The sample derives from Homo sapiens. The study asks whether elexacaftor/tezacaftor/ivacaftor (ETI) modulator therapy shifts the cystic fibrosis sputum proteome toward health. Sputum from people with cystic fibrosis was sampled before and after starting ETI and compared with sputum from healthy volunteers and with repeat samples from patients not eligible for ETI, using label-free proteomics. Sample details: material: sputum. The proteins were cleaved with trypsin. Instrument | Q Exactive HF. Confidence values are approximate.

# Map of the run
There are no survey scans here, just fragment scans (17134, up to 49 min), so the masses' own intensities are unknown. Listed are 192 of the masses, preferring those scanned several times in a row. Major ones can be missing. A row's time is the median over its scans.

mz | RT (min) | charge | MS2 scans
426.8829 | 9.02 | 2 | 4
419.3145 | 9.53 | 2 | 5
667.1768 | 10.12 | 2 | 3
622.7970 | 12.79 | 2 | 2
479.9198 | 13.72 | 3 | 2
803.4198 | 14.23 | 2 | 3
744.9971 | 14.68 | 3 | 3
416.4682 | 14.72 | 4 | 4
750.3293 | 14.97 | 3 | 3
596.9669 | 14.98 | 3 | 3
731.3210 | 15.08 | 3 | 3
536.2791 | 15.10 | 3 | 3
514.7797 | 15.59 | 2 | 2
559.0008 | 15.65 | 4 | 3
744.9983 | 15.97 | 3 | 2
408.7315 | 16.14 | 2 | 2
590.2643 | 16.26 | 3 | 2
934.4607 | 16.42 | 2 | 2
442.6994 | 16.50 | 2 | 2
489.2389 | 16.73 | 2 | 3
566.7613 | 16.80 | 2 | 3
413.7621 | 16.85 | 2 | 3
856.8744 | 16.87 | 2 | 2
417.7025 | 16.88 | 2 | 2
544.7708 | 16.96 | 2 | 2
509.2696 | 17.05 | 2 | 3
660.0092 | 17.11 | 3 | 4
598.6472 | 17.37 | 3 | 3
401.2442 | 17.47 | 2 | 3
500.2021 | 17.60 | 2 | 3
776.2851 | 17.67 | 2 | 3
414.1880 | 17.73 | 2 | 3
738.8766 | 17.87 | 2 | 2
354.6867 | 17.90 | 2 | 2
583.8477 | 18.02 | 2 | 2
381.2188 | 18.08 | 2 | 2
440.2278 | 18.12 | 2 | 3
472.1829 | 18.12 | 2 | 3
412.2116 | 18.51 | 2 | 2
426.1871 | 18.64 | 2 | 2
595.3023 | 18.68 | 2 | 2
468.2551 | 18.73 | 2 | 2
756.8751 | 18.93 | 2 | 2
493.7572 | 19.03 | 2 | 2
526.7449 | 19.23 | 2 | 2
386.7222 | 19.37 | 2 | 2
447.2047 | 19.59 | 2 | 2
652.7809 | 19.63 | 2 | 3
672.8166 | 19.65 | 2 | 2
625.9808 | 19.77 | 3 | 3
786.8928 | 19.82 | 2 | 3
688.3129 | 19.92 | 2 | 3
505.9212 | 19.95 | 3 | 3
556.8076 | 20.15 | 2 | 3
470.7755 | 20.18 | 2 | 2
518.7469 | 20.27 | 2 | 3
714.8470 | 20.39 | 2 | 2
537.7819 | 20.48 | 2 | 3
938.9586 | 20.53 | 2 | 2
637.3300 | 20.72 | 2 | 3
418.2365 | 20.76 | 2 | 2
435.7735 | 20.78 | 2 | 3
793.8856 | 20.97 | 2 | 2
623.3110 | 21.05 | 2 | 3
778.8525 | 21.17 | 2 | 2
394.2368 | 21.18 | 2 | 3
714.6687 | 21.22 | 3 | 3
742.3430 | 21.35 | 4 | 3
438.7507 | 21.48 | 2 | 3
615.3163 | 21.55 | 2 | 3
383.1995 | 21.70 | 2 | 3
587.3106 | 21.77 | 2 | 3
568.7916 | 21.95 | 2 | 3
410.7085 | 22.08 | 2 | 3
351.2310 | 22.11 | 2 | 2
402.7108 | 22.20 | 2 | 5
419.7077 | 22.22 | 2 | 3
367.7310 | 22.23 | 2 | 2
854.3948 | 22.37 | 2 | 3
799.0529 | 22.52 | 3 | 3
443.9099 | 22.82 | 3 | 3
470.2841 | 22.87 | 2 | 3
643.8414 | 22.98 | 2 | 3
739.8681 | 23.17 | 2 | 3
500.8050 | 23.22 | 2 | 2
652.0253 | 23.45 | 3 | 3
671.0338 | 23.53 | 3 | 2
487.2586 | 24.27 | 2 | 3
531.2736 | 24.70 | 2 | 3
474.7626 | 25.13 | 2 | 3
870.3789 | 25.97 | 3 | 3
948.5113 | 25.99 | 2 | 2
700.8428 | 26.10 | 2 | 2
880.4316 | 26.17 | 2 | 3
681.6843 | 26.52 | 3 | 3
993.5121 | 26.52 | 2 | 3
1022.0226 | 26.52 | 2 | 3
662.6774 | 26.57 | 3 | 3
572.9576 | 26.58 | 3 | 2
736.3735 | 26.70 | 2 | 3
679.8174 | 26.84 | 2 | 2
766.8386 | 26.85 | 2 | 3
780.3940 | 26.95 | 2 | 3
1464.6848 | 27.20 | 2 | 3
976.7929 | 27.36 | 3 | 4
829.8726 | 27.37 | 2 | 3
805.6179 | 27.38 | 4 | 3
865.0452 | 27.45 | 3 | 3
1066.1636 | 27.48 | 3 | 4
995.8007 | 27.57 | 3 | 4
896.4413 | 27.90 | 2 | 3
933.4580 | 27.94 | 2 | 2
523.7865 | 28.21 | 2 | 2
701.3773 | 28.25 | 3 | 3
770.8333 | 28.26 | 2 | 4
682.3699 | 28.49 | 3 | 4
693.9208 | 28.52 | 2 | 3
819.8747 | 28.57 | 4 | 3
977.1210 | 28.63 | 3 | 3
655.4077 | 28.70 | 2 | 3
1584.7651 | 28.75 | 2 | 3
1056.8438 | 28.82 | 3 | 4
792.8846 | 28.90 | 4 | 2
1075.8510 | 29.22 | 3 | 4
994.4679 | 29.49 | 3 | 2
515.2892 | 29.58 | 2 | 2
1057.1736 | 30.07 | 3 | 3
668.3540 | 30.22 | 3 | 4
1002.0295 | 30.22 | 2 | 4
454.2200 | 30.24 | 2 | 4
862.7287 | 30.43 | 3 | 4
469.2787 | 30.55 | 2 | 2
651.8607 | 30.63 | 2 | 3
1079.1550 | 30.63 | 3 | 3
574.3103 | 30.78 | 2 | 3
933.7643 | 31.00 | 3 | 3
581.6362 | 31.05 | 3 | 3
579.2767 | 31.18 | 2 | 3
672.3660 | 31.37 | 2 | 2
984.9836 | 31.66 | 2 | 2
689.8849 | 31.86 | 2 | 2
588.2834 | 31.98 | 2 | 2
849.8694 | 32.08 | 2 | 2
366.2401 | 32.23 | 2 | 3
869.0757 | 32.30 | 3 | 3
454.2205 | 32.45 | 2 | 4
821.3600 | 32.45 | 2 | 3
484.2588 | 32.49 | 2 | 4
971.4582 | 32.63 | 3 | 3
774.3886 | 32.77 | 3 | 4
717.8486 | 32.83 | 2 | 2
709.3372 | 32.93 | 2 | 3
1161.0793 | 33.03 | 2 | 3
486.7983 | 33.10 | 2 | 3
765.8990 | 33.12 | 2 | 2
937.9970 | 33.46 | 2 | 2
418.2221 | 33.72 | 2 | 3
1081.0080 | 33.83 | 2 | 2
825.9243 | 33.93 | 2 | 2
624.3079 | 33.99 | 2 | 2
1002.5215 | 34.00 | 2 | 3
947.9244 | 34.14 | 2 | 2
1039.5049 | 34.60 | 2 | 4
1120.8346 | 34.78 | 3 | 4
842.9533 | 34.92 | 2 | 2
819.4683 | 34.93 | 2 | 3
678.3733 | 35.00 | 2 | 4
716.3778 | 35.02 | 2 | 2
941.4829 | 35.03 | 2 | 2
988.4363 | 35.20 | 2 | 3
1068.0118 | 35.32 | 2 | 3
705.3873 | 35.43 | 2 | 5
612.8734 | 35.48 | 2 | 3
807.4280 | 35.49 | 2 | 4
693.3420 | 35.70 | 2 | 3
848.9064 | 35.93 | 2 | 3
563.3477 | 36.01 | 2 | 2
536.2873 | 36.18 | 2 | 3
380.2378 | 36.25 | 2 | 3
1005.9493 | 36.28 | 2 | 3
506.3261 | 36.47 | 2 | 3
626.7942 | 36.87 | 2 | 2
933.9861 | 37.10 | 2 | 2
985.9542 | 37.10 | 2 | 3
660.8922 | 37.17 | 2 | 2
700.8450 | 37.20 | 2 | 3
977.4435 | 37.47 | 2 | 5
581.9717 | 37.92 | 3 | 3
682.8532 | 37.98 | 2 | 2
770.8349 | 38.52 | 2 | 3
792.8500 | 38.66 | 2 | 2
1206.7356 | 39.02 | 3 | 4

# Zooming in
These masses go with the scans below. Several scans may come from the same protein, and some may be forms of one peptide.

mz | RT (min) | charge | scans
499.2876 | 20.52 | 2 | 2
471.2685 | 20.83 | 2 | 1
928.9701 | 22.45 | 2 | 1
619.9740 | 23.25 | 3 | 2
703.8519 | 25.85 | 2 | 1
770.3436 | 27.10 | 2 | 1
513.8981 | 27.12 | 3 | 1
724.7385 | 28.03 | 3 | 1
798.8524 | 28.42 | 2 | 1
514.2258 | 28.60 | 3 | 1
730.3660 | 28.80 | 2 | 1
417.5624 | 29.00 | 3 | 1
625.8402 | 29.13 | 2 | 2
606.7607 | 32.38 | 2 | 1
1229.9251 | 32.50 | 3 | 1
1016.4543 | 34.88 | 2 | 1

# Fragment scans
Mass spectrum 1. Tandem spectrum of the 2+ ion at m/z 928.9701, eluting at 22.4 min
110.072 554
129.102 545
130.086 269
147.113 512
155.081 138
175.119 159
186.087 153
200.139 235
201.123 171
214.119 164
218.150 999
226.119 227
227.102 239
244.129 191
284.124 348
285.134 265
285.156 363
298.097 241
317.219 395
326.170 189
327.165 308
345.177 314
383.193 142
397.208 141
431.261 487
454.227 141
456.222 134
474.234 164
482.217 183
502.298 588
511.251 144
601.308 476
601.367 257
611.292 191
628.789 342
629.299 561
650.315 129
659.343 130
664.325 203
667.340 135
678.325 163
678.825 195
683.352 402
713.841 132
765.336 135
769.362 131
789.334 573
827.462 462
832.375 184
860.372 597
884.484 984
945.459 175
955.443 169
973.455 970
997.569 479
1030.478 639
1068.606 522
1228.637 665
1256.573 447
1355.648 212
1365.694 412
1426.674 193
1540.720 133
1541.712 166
Peak assignments:
- 110.072: imm(H)
- 129.102: y1-H2O
- 130.086: y1-NH3
- 147.113: y1
- 155.081: int. GP
- 186.087: int. AN
- 200.139: y2-H2O
- 201.123: y2-NH3
- 214.119: int. NV
- 218.150: y2
- 226.119: b3-H2O
- 227.102: int. PE
- 244.129: b3
- 284.124: int. GPE
- 285.134: int. FH
- 285.156: int. VAN
- 298.097: int. HC(cam)
- 317.219: y3
- 326.170: int. PEV
- 327.165: b4-H2O
- 345.177: b4
- 383.193: int. GPEV
- 397.208: int. LGPE
- 431.261: y4
- 474.234: b5-H2O
- 482.217: int. HC(cam)AL
- 502.298: y5
- 511.251: int. PEVAN
- 601.308: a6
- 601.367: y6
- 611.292: b6-H2O
- 628.789: b12++
- 629.299: b6
- 678.325: b13++
- 678.825: b13++ isotope
- 683.352: y13++
- 713.841: b14++
- 789.334: b7
- 827.462: y8
- 832.375: a8
- 860.372: b8
- 884.484: y9
- 945.459: a9
- 955.443: b9-H2O
- 973.455: b9
- 997.569: y10
- 1030.478: b10
- 1068.606: y11
- 1228.637: y12
- 1256.573: b12
- 1355.648: b13
- 1365.694: y13
- 1426.674: b14
- 1540.720: b15
- 1541.712: b15 isotope
Call: GSVTFHC(cam)ALGPEVANVAK (confident)

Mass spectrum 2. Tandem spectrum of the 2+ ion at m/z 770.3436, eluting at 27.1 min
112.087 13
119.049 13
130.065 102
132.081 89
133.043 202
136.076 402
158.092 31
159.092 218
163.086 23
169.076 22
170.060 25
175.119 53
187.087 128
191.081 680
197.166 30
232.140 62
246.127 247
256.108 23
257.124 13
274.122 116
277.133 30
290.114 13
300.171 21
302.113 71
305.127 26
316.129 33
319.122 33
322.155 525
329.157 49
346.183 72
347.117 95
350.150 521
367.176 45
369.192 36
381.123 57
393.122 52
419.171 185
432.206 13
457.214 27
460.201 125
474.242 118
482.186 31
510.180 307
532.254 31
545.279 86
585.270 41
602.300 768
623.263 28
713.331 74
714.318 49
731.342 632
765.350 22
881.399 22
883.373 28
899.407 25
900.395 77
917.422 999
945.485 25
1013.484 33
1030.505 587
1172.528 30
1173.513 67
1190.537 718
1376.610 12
Peak assignments:
- 112.087: imm(R-NH3)
- 133.043: imm(C(cam))
- 136.076: imm(Y)
- 158.092: y1-NH3
- 159.092: imm(W)
- 175.119: y1
- 232.140: y2
- 246.127: int. C(cam)L-CO
- 257.124: int. GAQ
- 274.122: int. C(cam)L
- 300.171: int. LW
- 316.129: int. WE
- 319.122: int. WC(cam)-CO
- 322.155: a2
- 329.157: y3-NH3
- 346.183: y3
- 347.117: int. WC(cam)
- 350.150: b2
- 457.214: y4-NH3
- 460.201: int. WC(cam)L
- 474.242: y4
- 482.186: a3
- 510.180: b3
- 545.279: y5
- 585.270: y6-NH3
- 602.300: y6
- 623.263: b4
- 713.331: y7-H2O
- 714.318: y7-NH3
- 731.342: y7
- 899.407: y8-H2O
- 900.395: y8-NH3
- 917.422: y8
- 1013.484: y9-NH3
- 1030.505: y9
- 1172.528: y10-H2O
- 1173.513: y10-NH3
- 1190.537: y10
- 1376.610: y11
Call: YWC(cam)LWEGAQNGR (confident)

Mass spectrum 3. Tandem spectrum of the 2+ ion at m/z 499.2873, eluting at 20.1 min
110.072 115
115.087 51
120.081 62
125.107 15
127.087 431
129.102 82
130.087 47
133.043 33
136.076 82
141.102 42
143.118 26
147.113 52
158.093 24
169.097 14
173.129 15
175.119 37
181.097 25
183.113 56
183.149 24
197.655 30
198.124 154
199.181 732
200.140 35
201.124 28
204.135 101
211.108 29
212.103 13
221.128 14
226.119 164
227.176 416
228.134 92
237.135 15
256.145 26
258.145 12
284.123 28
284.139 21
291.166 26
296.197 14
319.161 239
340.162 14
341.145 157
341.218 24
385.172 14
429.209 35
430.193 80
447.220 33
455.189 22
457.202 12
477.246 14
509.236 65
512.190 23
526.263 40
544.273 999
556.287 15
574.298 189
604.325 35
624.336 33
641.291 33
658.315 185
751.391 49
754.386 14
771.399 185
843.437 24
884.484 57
Peak assignments:
- 129.102: y1-H2O
- 130.087: y1-NH3
- 147.113: y1
- 198.124: int. PQ-CO
- 199.181: a2
- 200.140: int. LN-CO
- 212.103: int. NP
- 226.119: int. PQ
- 227.176: b2
- 228.134: int. LN
- 319.161: y2
- 340.162: int. NPQ
- 341.218: int. LLN
- 429.209: y3-H2O
- 430.193: y3-NH3
- 447.220: y3
- 526.263: y4-H2O
- 544.273: y4
- 641.291: y5-NH3
- 658.315: y5
- 771.399: y6
- 884.484: y7
Call: ILLNPQD(cam)K (likely)

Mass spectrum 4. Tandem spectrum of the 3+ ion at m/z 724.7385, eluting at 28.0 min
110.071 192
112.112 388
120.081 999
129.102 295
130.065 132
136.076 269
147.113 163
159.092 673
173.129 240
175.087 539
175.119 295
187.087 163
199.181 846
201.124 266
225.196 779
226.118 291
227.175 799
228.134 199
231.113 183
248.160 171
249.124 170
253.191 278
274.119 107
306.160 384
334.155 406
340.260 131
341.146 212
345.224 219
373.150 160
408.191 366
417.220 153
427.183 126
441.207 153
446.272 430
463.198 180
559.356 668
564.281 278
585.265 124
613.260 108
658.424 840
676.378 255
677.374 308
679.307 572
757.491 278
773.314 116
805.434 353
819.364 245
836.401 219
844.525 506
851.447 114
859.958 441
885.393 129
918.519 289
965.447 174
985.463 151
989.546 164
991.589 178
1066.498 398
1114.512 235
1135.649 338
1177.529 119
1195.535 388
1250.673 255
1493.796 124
Peak assignments:
- 120.081: imm(F)
- 175.119: y1
- 199.181: a2
- 227.175: b2
- 340.260: b3
- 341.146: int. PQD
- 345.224: y3
- 446.272: y4
- 559.356: y5
- 658.424: y6
- 757.491: y7
- 844.525: y8
- 851.447: y16-NH3++
- 859.958: y16++
- 991.589: y9
- 1135.649: y11
- 1250.673: y12
- 1493.796: y14
Call: ILLNPQDKDGSFSVVITGLR (confident)

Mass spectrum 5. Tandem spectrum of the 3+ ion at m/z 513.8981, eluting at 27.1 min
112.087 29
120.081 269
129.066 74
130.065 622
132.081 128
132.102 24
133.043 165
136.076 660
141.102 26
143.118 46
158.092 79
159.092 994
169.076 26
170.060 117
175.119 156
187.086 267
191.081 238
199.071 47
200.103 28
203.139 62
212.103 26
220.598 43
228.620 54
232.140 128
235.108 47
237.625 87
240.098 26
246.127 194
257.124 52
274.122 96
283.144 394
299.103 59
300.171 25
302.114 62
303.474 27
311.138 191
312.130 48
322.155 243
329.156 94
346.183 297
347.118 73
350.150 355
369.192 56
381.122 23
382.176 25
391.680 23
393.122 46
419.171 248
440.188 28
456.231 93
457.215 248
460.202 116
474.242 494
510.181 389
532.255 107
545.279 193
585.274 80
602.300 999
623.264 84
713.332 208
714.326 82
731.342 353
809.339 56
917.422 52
Same neutral mass as scan 2, in a different charge state and at about the same time. Recurring here: that scan's y1, y2, y3, y4, y5, y6, y7 and y8.
Peak assignments:
- 112.087: imm(R-NH3)
- 129.066: int. GA
- 133.043: imm(C(cam))
- 136.076: imm(Y)
- 158.092: y1-NH3
- 159.092: imm(W)
- 175.119: y1
- 200.103: int. AQ
- 232.140: y2
- 237.625: y4++
- 246.127: int. C(cam)L-CO
- 257.124: int. GAQ
- 274.122: int. C(cam)L
- 300.171: int. LW
- 322.155: a2
- 329.156: y3-NH3
- 346.183: y3
- 347.118: int. WC(cam)
- 350.150: b2
- 456.231: y4-H2O
- 457.215: y4-NH3
- 460.202: int. WC(cam)L
- 474.242: y4
- 510.181: b3
- 545.279: y5
- 585.274: y6-NH3
- 602.300: y6
- 623.264: b4
- 713.332: y7-H2O
- 731.342: y7
- 809.339: b5
- 917.422: y8
Call: YWC(cam)LWEGAQNGR (confident)

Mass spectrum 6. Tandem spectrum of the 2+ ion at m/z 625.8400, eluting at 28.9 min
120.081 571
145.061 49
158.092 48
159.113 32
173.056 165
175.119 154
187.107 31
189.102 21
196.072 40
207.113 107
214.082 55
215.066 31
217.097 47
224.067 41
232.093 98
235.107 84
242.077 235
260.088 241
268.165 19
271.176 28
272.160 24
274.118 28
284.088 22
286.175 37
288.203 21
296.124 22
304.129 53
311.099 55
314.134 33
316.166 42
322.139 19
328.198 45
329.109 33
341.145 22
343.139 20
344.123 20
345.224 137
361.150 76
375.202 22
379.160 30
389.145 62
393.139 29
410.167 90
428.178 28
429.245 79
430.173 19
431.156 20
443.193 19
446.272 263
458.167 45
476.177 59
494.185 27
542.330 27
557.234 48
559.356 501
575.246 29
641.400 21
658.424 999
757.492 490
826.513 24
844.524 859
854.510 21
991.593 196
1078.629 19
Relative to scan 4, the neutral mass is about 921.53 Da lighter. Recurring here: scan 4's y1, y3, y4, y5, y6, y7, y8 and y9.
Peak assignments:
- 120.081: imm(F)
- 145.061: a2
- 158.092: y1-NH3
- 159.113: int. SV-CO
- 173.056: b2
- 175.119: y1
- 187.107: int. SV
- 207.113: int. SF-CO
- 217.097: int. SF-H2O
- 232.093: a3
- 235.107: int. SF
- 242.077: b3-H2O
- 260.088: b3
- 268.165: int. SVV-H2O
- 271.176: y2-NH3
- 272.160: int. ITG
- 286.175: int. SVV
- 288.203: y2
- 304.129: int. SFS-H2O
- 322.139: int. SFS
- 328.198: y3-NH3
- 345.224: y3
- 379.160: int. GSFS
- 389.145: b4-H2O
- 429.245: y4-NH3
- 446.272: y4
- 476.177: b5-H2O
- 494.185: b5
- 542.330: y5-NH3
- 559.356: y5
- 575.246: b6-H2O
- 641.400: y6-NH3
- 658.424: y6
- 757.492: y7
- 826.513: y8-H2O
- 844.524: y8
- 991.593: y9
- 1078.629: y10
Call: DGSFSVVITGLR (confident)

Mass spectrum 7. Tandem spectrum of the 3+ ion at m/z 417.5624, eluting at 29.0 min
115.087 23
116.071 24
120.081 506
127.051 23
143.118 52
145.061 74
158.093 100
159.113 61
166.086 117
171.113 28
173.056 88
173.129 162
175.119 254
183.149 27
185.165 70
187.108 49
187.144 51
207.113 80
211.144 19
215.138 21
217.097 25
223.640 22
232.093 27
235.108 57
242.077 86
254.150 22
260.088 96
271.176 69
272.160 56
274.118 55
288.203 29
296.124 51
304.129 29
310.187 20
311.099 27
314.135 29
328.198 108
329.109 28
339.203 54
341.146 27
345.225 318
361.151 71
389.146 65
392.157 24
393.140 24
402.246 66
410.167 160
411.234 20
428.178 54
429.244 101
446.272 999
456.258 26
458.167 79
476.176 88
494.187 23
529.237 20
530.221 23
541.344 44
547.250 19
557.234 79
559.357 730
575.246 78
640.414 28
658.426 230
Same neutral mass as scan 6, in a different charge state and at about the same time. Recurring here: scan 6's b3, b5, y1, y2, y3, y4, y5 and y6.
Peak assignments:
- 120.081: imm(F)
- 143.118: int. GL-CO
- 145.061: a2
- 158.093: y1-NH3
- 159.113: int. SV-CO
- 171.113: int. GL
- 173.056: b2
- 175.119: y1
- 187.108: int. SV
- 187.144: int. IT-CO
- 207.113: int. SF-CO
- 215.138: int. IT
- 217.097: int. SF-H2O
- 223.640: y4++
- 232.093: a3
- 235.108: int. SF
- 242.077: b3-H2O
- 254.150: int. ITG-H2O
- 260.088: b3
- 271.176: y2-NH3
- 272.160: int. ITG
- 288.203: y2
- 328.198: y3-NH3
- 345.225: y3
- 389.146: b4-H2O
- 429.244: y4-NH3
- 446.272: y4
- 476.176: b5-H2O
- 494.187: b5
- 541.344: y5-H2O
- 559.357: y5
- 575.246: b6-H2O
- 640.414: y6-H2O
- 658.426: y6
Call: DGSFSVVITGLR (confident)

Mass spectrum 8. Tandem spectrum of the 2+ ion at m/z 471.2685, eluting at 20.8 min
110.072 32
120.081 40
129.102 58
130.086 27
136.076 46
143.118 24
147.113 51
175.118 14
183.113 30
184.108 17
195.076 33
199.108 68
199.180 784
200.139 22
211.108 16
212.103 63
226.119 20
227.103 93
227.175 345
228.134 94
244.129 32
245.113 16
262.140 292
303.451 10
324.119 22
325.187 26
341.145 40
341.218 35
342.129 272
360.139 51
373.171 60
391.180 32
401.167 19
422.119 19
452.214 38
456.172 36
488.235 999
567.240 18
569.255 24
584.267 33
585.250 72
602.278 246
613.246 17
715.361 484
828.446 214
Peak assignments:
- 129.102: y1-H2O
- 130.086: y1-NH3
- 147.113: y1
- 184.108: int. NP-CO
- 199.108: int. PQ(deam)-CO
- 199.180: a2
- 200.139: int. LN-CO
- 212.103: int. NP
- 227.103: int. PQ(deam)
- 227.175: b2
- 228.134: int. LN
- 244.129: y2-H2O
- 245.113: y2-NH3
- 262.140: y2
- 325.187: int. LNP
- 341.145: int. NPQ(deam)
- 341.218: int. LLN
- 342.129: int. PQ(deam)D
- 373.171: y3-H2O
- 391.180: y3
- 456.172: int. NPQ(deam)D
- 488.235: y4
- 584.267: y5-H2O
- 585.250: y5-NH3
- 602.278: y5
- 715.361: y6
- 828.446: y7
Call: ILLNPQ(deam)DK (confident)

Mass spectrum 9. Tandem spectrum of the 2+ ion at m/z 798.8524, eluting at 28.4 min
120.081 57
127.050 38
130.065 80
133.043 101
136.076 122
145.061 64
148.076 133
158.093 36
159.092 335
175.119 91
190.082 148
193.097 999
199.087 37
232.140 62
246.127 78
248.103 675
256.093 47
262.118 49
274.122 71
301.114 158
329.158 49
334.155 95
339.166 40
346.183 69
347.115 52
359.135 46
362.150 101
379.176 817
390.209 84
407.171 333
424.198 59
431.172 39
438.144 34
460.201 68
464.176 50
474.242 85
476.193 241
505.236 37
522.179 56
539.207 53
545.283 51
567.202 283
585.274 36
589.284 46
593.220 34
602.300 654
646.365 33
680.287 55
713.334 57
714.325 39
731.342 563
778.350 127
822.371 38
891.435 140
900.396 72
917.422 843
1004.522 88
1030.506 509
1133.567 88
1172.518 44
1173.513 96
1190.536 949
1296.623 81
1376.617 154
Relative to scan 2, the neutral mass is about 57.02 Da heavier. Recurring here: scan 2's y4, y5, y6, y7, y8, y9, y10 and y11. Moved by the same mass: scan 2's b2 to 407.171, b3 to 567.202, b4 to 680.287.
Peak assignments:
- 133.043: imm(C(cam))
- 136.076: imm(Y)
- 158.093: y1-NH3
- 159.092: imm(W)
- 175.119: y1
- 193.097: a1
- 232.140: y2
- 246.127: int. C(cam)L-CO
- 274.122: int. C(cam)L
- 329.158: y3-NH3
- 346.183: y3
- 347.115: int. WC(cam)
- 379.176: a2
- 407.171: b2
- 460.201: int. WC(cam)L
- 474.242: y4
- 539.207: a3
- 545.283: y5
- 567.202: b3
- 585.274: y6-NH3
- 602.300: y6
- 680.287: b4
- 713.334: y7-H2O
- 731.342: y7
- 900.396: y8-NH3
- 917.422: y8
- 1030.506: y9
- 1172.518: y10-H2O
- 1173.513: y10-NH3
- 1190.536: y10
- 1376.617: y11
Call: (cam)-YWC(cam)LWEGAQNGR (probable)

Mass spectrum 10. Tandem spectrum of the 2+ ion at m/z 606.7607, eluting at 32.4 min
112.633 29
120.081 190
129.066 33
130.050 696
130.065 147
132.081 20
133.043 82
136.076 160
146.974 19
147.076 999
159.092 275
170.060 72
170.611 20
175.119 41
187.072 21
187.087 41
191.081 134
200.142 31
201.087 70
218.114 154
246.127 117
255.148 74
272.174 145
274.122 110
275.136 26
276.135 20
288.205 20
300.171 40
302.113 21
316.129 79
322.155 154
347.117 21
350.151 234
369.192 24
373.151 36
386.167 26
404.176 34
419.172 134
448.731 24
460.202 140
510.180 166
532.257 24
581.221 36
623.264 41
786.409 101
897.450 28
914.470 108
Against scan 5, this peptide measures about 327.17 Da lighter. The peaks in common include scan 5's b2, b3 and b4. Shifted by that mass: that scan's y4 to 147.076 (y1 here), y5 to 218.114 (y2 here), y6 to 275.136 (y3 here), y7 to 404.176 (y4 here).
Peak assignments:
- 129.066: y1-H2O
- 130.050: y1-NH3
- 133.043: imm(C(cam))
- 136.076: imm(Y)
- 147.076: y1
- 159.092: imm(W)
- 187.072: int. EG
- 201.087: y2-NH3
- 218.114: y2
- 246.127: int. C(cam)L-CO
- 272.174: int. LW-CO
- 274.122: int. C(cam)L
- 275.136: y3
- 300.171: int. LW
- 316.129: int. WE
- 322.155: a2
- 347.117: int. WC(cam)
- 350.151: b2
- 373.151: int. WEG
- 386.167: y4-H2O
- 404.176: y4
- 460.202: int. WC(cam)L
- 510.180: b3
- 623.264: b4
Call: YWC(cam)LWEGAQ (confident)

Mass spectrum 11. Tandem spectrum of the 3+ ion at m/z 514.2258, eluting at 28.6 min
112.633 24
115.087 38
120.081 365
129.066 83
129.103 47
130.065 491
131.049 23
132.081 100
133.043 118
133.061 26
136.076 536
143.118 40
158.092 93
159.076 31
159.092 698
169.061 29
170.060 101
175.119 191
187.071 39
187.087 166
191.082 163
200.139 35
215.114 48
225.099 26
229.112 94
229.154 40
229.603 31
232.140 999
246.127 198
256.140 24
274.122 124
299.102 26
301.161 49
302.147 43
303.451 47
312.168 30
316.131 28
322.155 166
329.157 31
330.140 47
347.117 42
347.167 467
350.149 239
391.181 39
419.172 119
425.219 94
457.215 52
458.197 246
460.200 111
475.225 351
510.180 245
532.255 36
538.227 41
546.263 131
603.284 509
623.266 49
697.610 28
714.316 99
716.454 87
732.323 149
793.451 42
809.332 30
Against scan 2, the neutral mass is about 0.98 Da heavier. Shared peaks include scan 2's b2, b3, b4, y1 and y2. Moved by the same mass: scan 2's y3 to 347.167, y4 to 475.225, y5 to 546.263, y6 to 603.284, y7 to 732.323.
Peak assignments:
- 129.066: int. GA
- 133.043: imm(C(cam))
- 136.076: imm(Y)
- 158.092: y1-NH3
- 159.076: int. EG-CO
- 159.092: imm(W)
- 169.061: int. EG-H2O
- 175.119: y1
- 187.071: int. EG
- 215.114: y2-NH3
- 229.603: y4-NH3++
- 232.140: y2
- 246.127: int. C(cam)L-CO
- 274.122: int. C(cam)L
- 302.147: y6++
- 316.131: int. WE
- 322.155: a2
- 329.157: y3-H2O
- 330.140: y3-NH3
- 347.117: int. WC(cam)
- 347.167: y3
- 350.149: b2
- 457.215: y4-H2O
- 458.197: y4-NH3
- 460.200: int. WC(cam)L
- 475.225: y4
- 510.180: b3
- 546.263: y5
- 603.284: y6
- 623.266: b4
- 714.316: y7-H2O
- 732.323: y7
Call: YWC(cam)LWEGAQN(deam)GR (confident)

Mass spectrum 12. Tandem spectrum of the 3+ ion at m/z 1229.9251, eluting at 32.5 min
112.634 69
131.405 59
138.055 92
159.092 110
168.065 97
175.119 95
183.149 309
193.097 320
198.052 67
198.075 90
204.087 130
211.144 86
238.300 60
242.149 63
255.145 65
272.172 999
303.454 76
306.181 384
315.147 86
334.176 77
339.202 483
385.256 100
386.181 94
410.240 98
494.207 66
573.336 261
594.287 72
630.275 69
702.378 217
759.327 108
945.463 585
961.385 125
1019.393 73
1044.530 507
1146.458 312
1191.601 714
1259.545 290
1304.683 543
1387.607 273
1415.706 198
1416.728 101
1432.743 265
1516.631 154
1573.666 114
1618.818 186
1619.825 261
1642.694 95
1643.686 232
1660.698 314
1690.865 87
Peak assignments:
- 159.092: imm(W)
- 175.119: y1
- 183.149: int. PI-CO
- 193.097: a1
- 211.144: int. PI
- 242.149: int. QL
- 255.145: y2-NH3
- 272.172: y2
- 306.181: a2
- 315.147: int. WQ
- 334.176: b2
- 339.202: int. PIQ
- 385.256: y3
- 386.181: int. QAW
- 410.240: int. PIQA
- 494.207: b3
- 573.336: y5
- 630.275: b11++
- 702.378: y6
- 759.327: b6
- 945.463: y8
- 961.385: b8
- 1044.530: y9
- 1146.458: b10
- 1191.601: y10
- 1259.545: b11
- 1304.683: y11
- 1387.607: b12
- 1415.706: y12-NH3
- 1432.743: y12
- 1573.666: b14
- 1618.818: y13
- 1619.825: y13 isotope
- 1642.694: b15-H2O
- 1643.686: b15-NH3
- 1660.698: b15
Call: (cam)-YLC(cam)GAHSDGQLQEGSPIQAWQLFVNEESTIPR (possible)

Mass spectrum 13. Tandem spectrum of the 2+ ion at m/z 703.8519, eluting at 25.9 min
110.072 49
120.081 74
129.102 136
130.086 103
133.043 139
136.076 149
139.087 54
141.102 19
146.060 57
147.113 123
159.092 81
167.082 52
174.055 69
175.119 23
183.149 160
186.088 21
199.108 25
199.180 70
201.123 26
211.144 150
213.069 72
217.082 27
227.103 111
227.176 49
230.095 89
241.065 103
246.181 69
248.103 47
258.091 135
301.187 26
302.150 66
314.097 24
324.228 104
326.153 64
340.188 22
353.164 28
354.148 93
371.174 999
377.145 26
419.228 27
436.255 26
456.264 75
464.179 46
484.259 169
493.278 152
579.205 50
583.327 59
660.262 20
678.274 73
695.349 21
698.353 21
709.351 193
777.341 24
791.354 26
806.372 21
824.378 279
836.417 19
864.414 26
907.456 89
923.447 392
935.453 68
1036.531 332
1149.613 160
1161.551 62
Peak assignments:
- 129.102: y1-H2O
- 130.086: y1-NH3
- 133.043: a1
- 147.113: y1
- 159.092: imm(W)
- 183.149: int. PL-CO
- 199.180: int. LL-CO
- 211.144: int. PL
- 217.082: int. SE
- 227.176: int. LL
- 230.095: a2
- 246.181: y2
- 248.103: int. GW(kyn)
- 258.091: b2
- 324.228: int. PLL
- 353.164: b3-H2O
- 371.174: b3
- 377.145: int. EGW(kyn)
- 419.228: y3-NH3
- 436.255: y3
- 456.264: a4
- 464.179: int. SEGW(kyn)
- 484.259: b4
- 493.278: y4
- 583.327: b5
- 698.353: b6
- 709.351: y6
- 806.372: y7-H2O
- 824.378: y7
- 923.447: y8
- 1036.531: y9
- 1149.613: y10
Call: C(cam)PLLVDSEGW(kyn)VK (probable)

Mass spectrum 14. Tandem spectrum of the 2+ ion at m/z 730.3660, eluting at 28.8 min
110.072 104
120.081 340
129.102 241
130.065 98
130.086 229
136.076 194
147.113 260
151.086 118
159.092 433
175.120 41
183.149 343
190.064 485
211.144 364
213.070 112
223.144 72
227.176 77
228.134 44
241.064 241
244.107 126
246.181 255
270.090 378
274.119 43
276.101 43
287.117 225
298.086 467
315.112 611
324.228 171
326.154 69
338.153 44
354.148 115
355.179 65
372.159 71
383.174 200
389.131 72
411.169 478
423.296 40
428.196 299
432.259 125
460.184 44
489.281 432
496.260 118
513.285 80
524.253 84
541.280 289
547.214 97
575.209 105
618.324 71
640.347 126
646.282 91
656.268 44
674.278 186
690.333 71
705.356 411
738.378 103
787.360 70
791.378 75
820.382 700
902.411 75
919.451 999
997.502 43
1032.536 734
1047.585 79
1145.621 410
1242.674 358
Compared with scan 13, the neutral mass is about 53.03 Da heavier. Shared peaks include scan 13's y1 and y2. Moved by the same mass: scan 13's y3 to 489.281 (y4 here).
Peak assignments:
- 129.102: y1-H2O
- 130.086: y1-NH3
- 147.113: y1
- 159.092: imm(W)
- 183.149: int. PL-CO
- 190.064: a1
- 211.144: int. PL
- 227.176: int. LL
- 244.107: int. GW
- 246.181: y2
- 287.117: a2
- 315.112: b2
- 324.228: int. PLL
- 389.131: int. DSEG
- 423.296: int. PLLV
- 428.196: b3
- 432.259: y3
- 460.184: int. SEGW
- 489.281: y4
- 513.285: a4
- 541.280: b4
- 618.324: y5
- 640.347: b5
- 705.356: y6
- 820.382: y7
- 919.451: y8
- 1032.536: y9
- 1145.621: y10
- 1242.674: y11
Call: (cam)-C(cam)PLLVDSEGWVK (probable)

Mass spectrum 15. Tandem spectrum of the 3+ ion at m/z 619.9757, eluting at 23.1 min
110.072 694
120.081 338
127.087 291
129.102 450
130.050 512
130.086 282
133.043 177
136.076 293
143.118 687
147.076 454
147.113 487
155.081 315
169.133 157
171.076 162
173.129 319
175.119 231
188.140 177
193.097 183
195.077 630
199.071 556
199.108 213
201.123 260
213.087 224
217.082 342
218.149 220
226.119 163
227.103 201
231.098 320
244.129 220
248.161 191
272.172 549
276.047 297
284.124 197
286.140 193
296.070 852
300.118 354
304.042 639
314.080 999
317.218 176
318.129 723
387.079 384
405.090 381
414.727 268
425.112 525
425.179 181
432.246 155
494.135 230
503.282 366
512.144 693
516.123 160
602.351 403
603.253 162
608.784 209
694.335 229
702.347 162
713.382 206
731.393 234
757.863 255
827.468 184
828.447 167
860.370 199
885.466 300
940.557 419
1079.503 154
Relative to scan 1, the neutral mass is about 0.98 Da heavier. The peaks in common include that scan's b3, b8, y1, y2 and y3. Moved by the same mass: that scan's y4 to 432.246, y5 to 503.282, y6 to 602.351, y8 to 828.447, y9 to 885.466.
Peak assignments:
- 110.072: imm(H)
- 120.081: imm(F)
- 129.102: y1-H2O
- 130.086: y1-NH3
- 133.043: imm(C(cam))
- 147.113: y1
- 201.123: y2-NH3
- 218.149: y2
- 226.119: b3-H2O
- 244.129: b3
- 284.124: int. GPE
- 286.140: int. VAN(deam)
- 317.218: y3
- 414.727: y8++
- 432.246: y4
- 503.282: y5
- 602.351: y6
- 713.382: y7-H2O
- 731.393: y7
- 828.447: y8
- 860.370: b8
- 885.466: y9
Call: GSVTFHC(cam)ALGPEVAN(deam)VAK (confident)

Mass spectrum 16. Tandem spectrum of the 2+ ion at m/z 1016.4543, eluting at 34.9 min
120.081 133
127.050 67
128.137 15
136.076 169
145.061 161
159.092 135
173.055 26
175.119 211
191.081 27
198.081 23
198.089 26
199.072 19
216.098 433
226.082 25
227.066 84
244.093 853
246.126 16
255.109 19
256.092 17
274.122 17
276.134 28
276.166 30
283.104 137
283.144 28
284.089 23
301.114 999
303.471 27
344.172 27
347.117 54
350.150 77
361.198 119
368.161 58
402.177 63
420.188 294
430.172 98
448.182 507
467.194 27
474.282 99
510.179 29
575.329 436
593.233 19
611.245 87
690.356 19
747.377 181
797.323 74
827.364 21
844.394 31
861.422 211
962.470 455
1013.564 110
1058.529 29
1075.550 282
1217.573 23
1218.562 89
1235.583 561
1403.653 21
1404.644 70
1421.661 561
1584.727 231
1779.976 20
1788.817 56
Peak assignments:
- 120.081: imm(F)
- 136.076: imm(Y)
- 145.061: a1
- 159.092: imm(W)
- 173.055: b1
- 175.119: y1
- 216.098: a2
- 226.082: b2-H2O
- 244.093: b2
- 246.126: int. C(cam)L-CO
- 274.122: int. C(cam)L
- 276.134: int. AGF
- 283.104: b3-H2O
- 301.114: b3
- 344.172: y2-NH3
- 347.117: int. WC(cam)
- 350.150: int. YW
- 361.198: y2
- 368.161: int. GFY
- 420.188: a4
- 430.172: b4-H2O
- 448.182: b4
- 474.282: y3
- 510.179: int. YWC(cam)
- 575.329: y4
- 593.233: b5-H2O
- 611.245: b5
- 690.356: y5
- 747.377: y6
- 797.323: b6
- 844.394: y7-NH3
- 861.422: y7
- 962.470: y8
- 1058.529: y9-NH3
- 1075.550: y9
- 1217.573: y10-H2O
- 1218.562: y10-NH3
- 1235.583: y10
- 1403.653: y11-H2O
- 1404.644: y11-NH3
- 1421.661: y11
- 1584.727: y12
- 1788.817: y14
Call: (cam)-DAGFYWC(cam)LTNGDTLWR (likely) / D(cam)AGFYWC(cam)LTNGDTLWR (unlikely)

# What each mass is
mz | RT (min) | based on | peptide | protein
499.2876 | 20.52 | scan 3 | ILLNPQD(cam)K (uncertain) | PIGR, if the peptide is right
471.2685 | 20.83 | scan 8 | ILLNPQ(deam)DK | PIGR
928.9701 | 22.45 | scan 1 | GSVTFHC(cam)ALGPEVANVAK | PIGR
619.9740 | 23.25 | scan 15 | GSVTFHC(cam)ALGPEVAN(deam)VAK | PIGR
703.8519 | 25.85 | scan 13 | C(cam)PLLVDSEGW(kyn)VK | PIGR
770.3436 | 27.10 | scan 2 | YWC(cam)LWEGAQNGR | PIGR
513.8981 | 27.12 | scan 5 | YWC(cam)LWEGAQNGR | PIGR
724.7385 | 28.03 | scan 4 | ILLNPQDKDGSFSVVITGLR | PIGR
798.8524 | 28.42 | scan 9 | (cam)-YWC(cam)LWEGAQNGR | PIGR
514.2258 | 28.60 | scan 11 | YWC(cam)LWEGAQN(deam)GR | PIGR
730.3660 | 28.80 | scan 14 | (cam)-C(cam)PLLVDSEGWVK | PIGR
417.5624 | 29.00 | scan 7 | DGSFSVVITGLR | PIGR
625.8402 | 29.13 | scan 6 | DGSFSVVITGLR | PIGR
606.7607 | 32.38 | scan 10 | YWC(cam)LWEGAQ | PIGR
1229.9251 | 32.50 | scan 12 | (cam)-YLC(cam)GAHSDGQLQEGSPIQAWQLFVNEESTIPR (uncertain) | PIGR, if the peptide is right
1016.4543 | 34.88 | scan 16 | (cam)-DAGFYWC(cam)LTNGDTLWR (site uncertain) | PIGR

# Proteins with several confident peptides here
- Scans 1, 2, 4, 5, 6, 7, 8, 9, 10, 11, 13, 14, 15 and 16: 8 peptides of Polymeric immunoglobulin receptor (PIGR, P01833). These scans cover residues 251-268, 297-316, 383-406 and 435-450 of its 764 residues. Scans 3 and 12 may belong here too.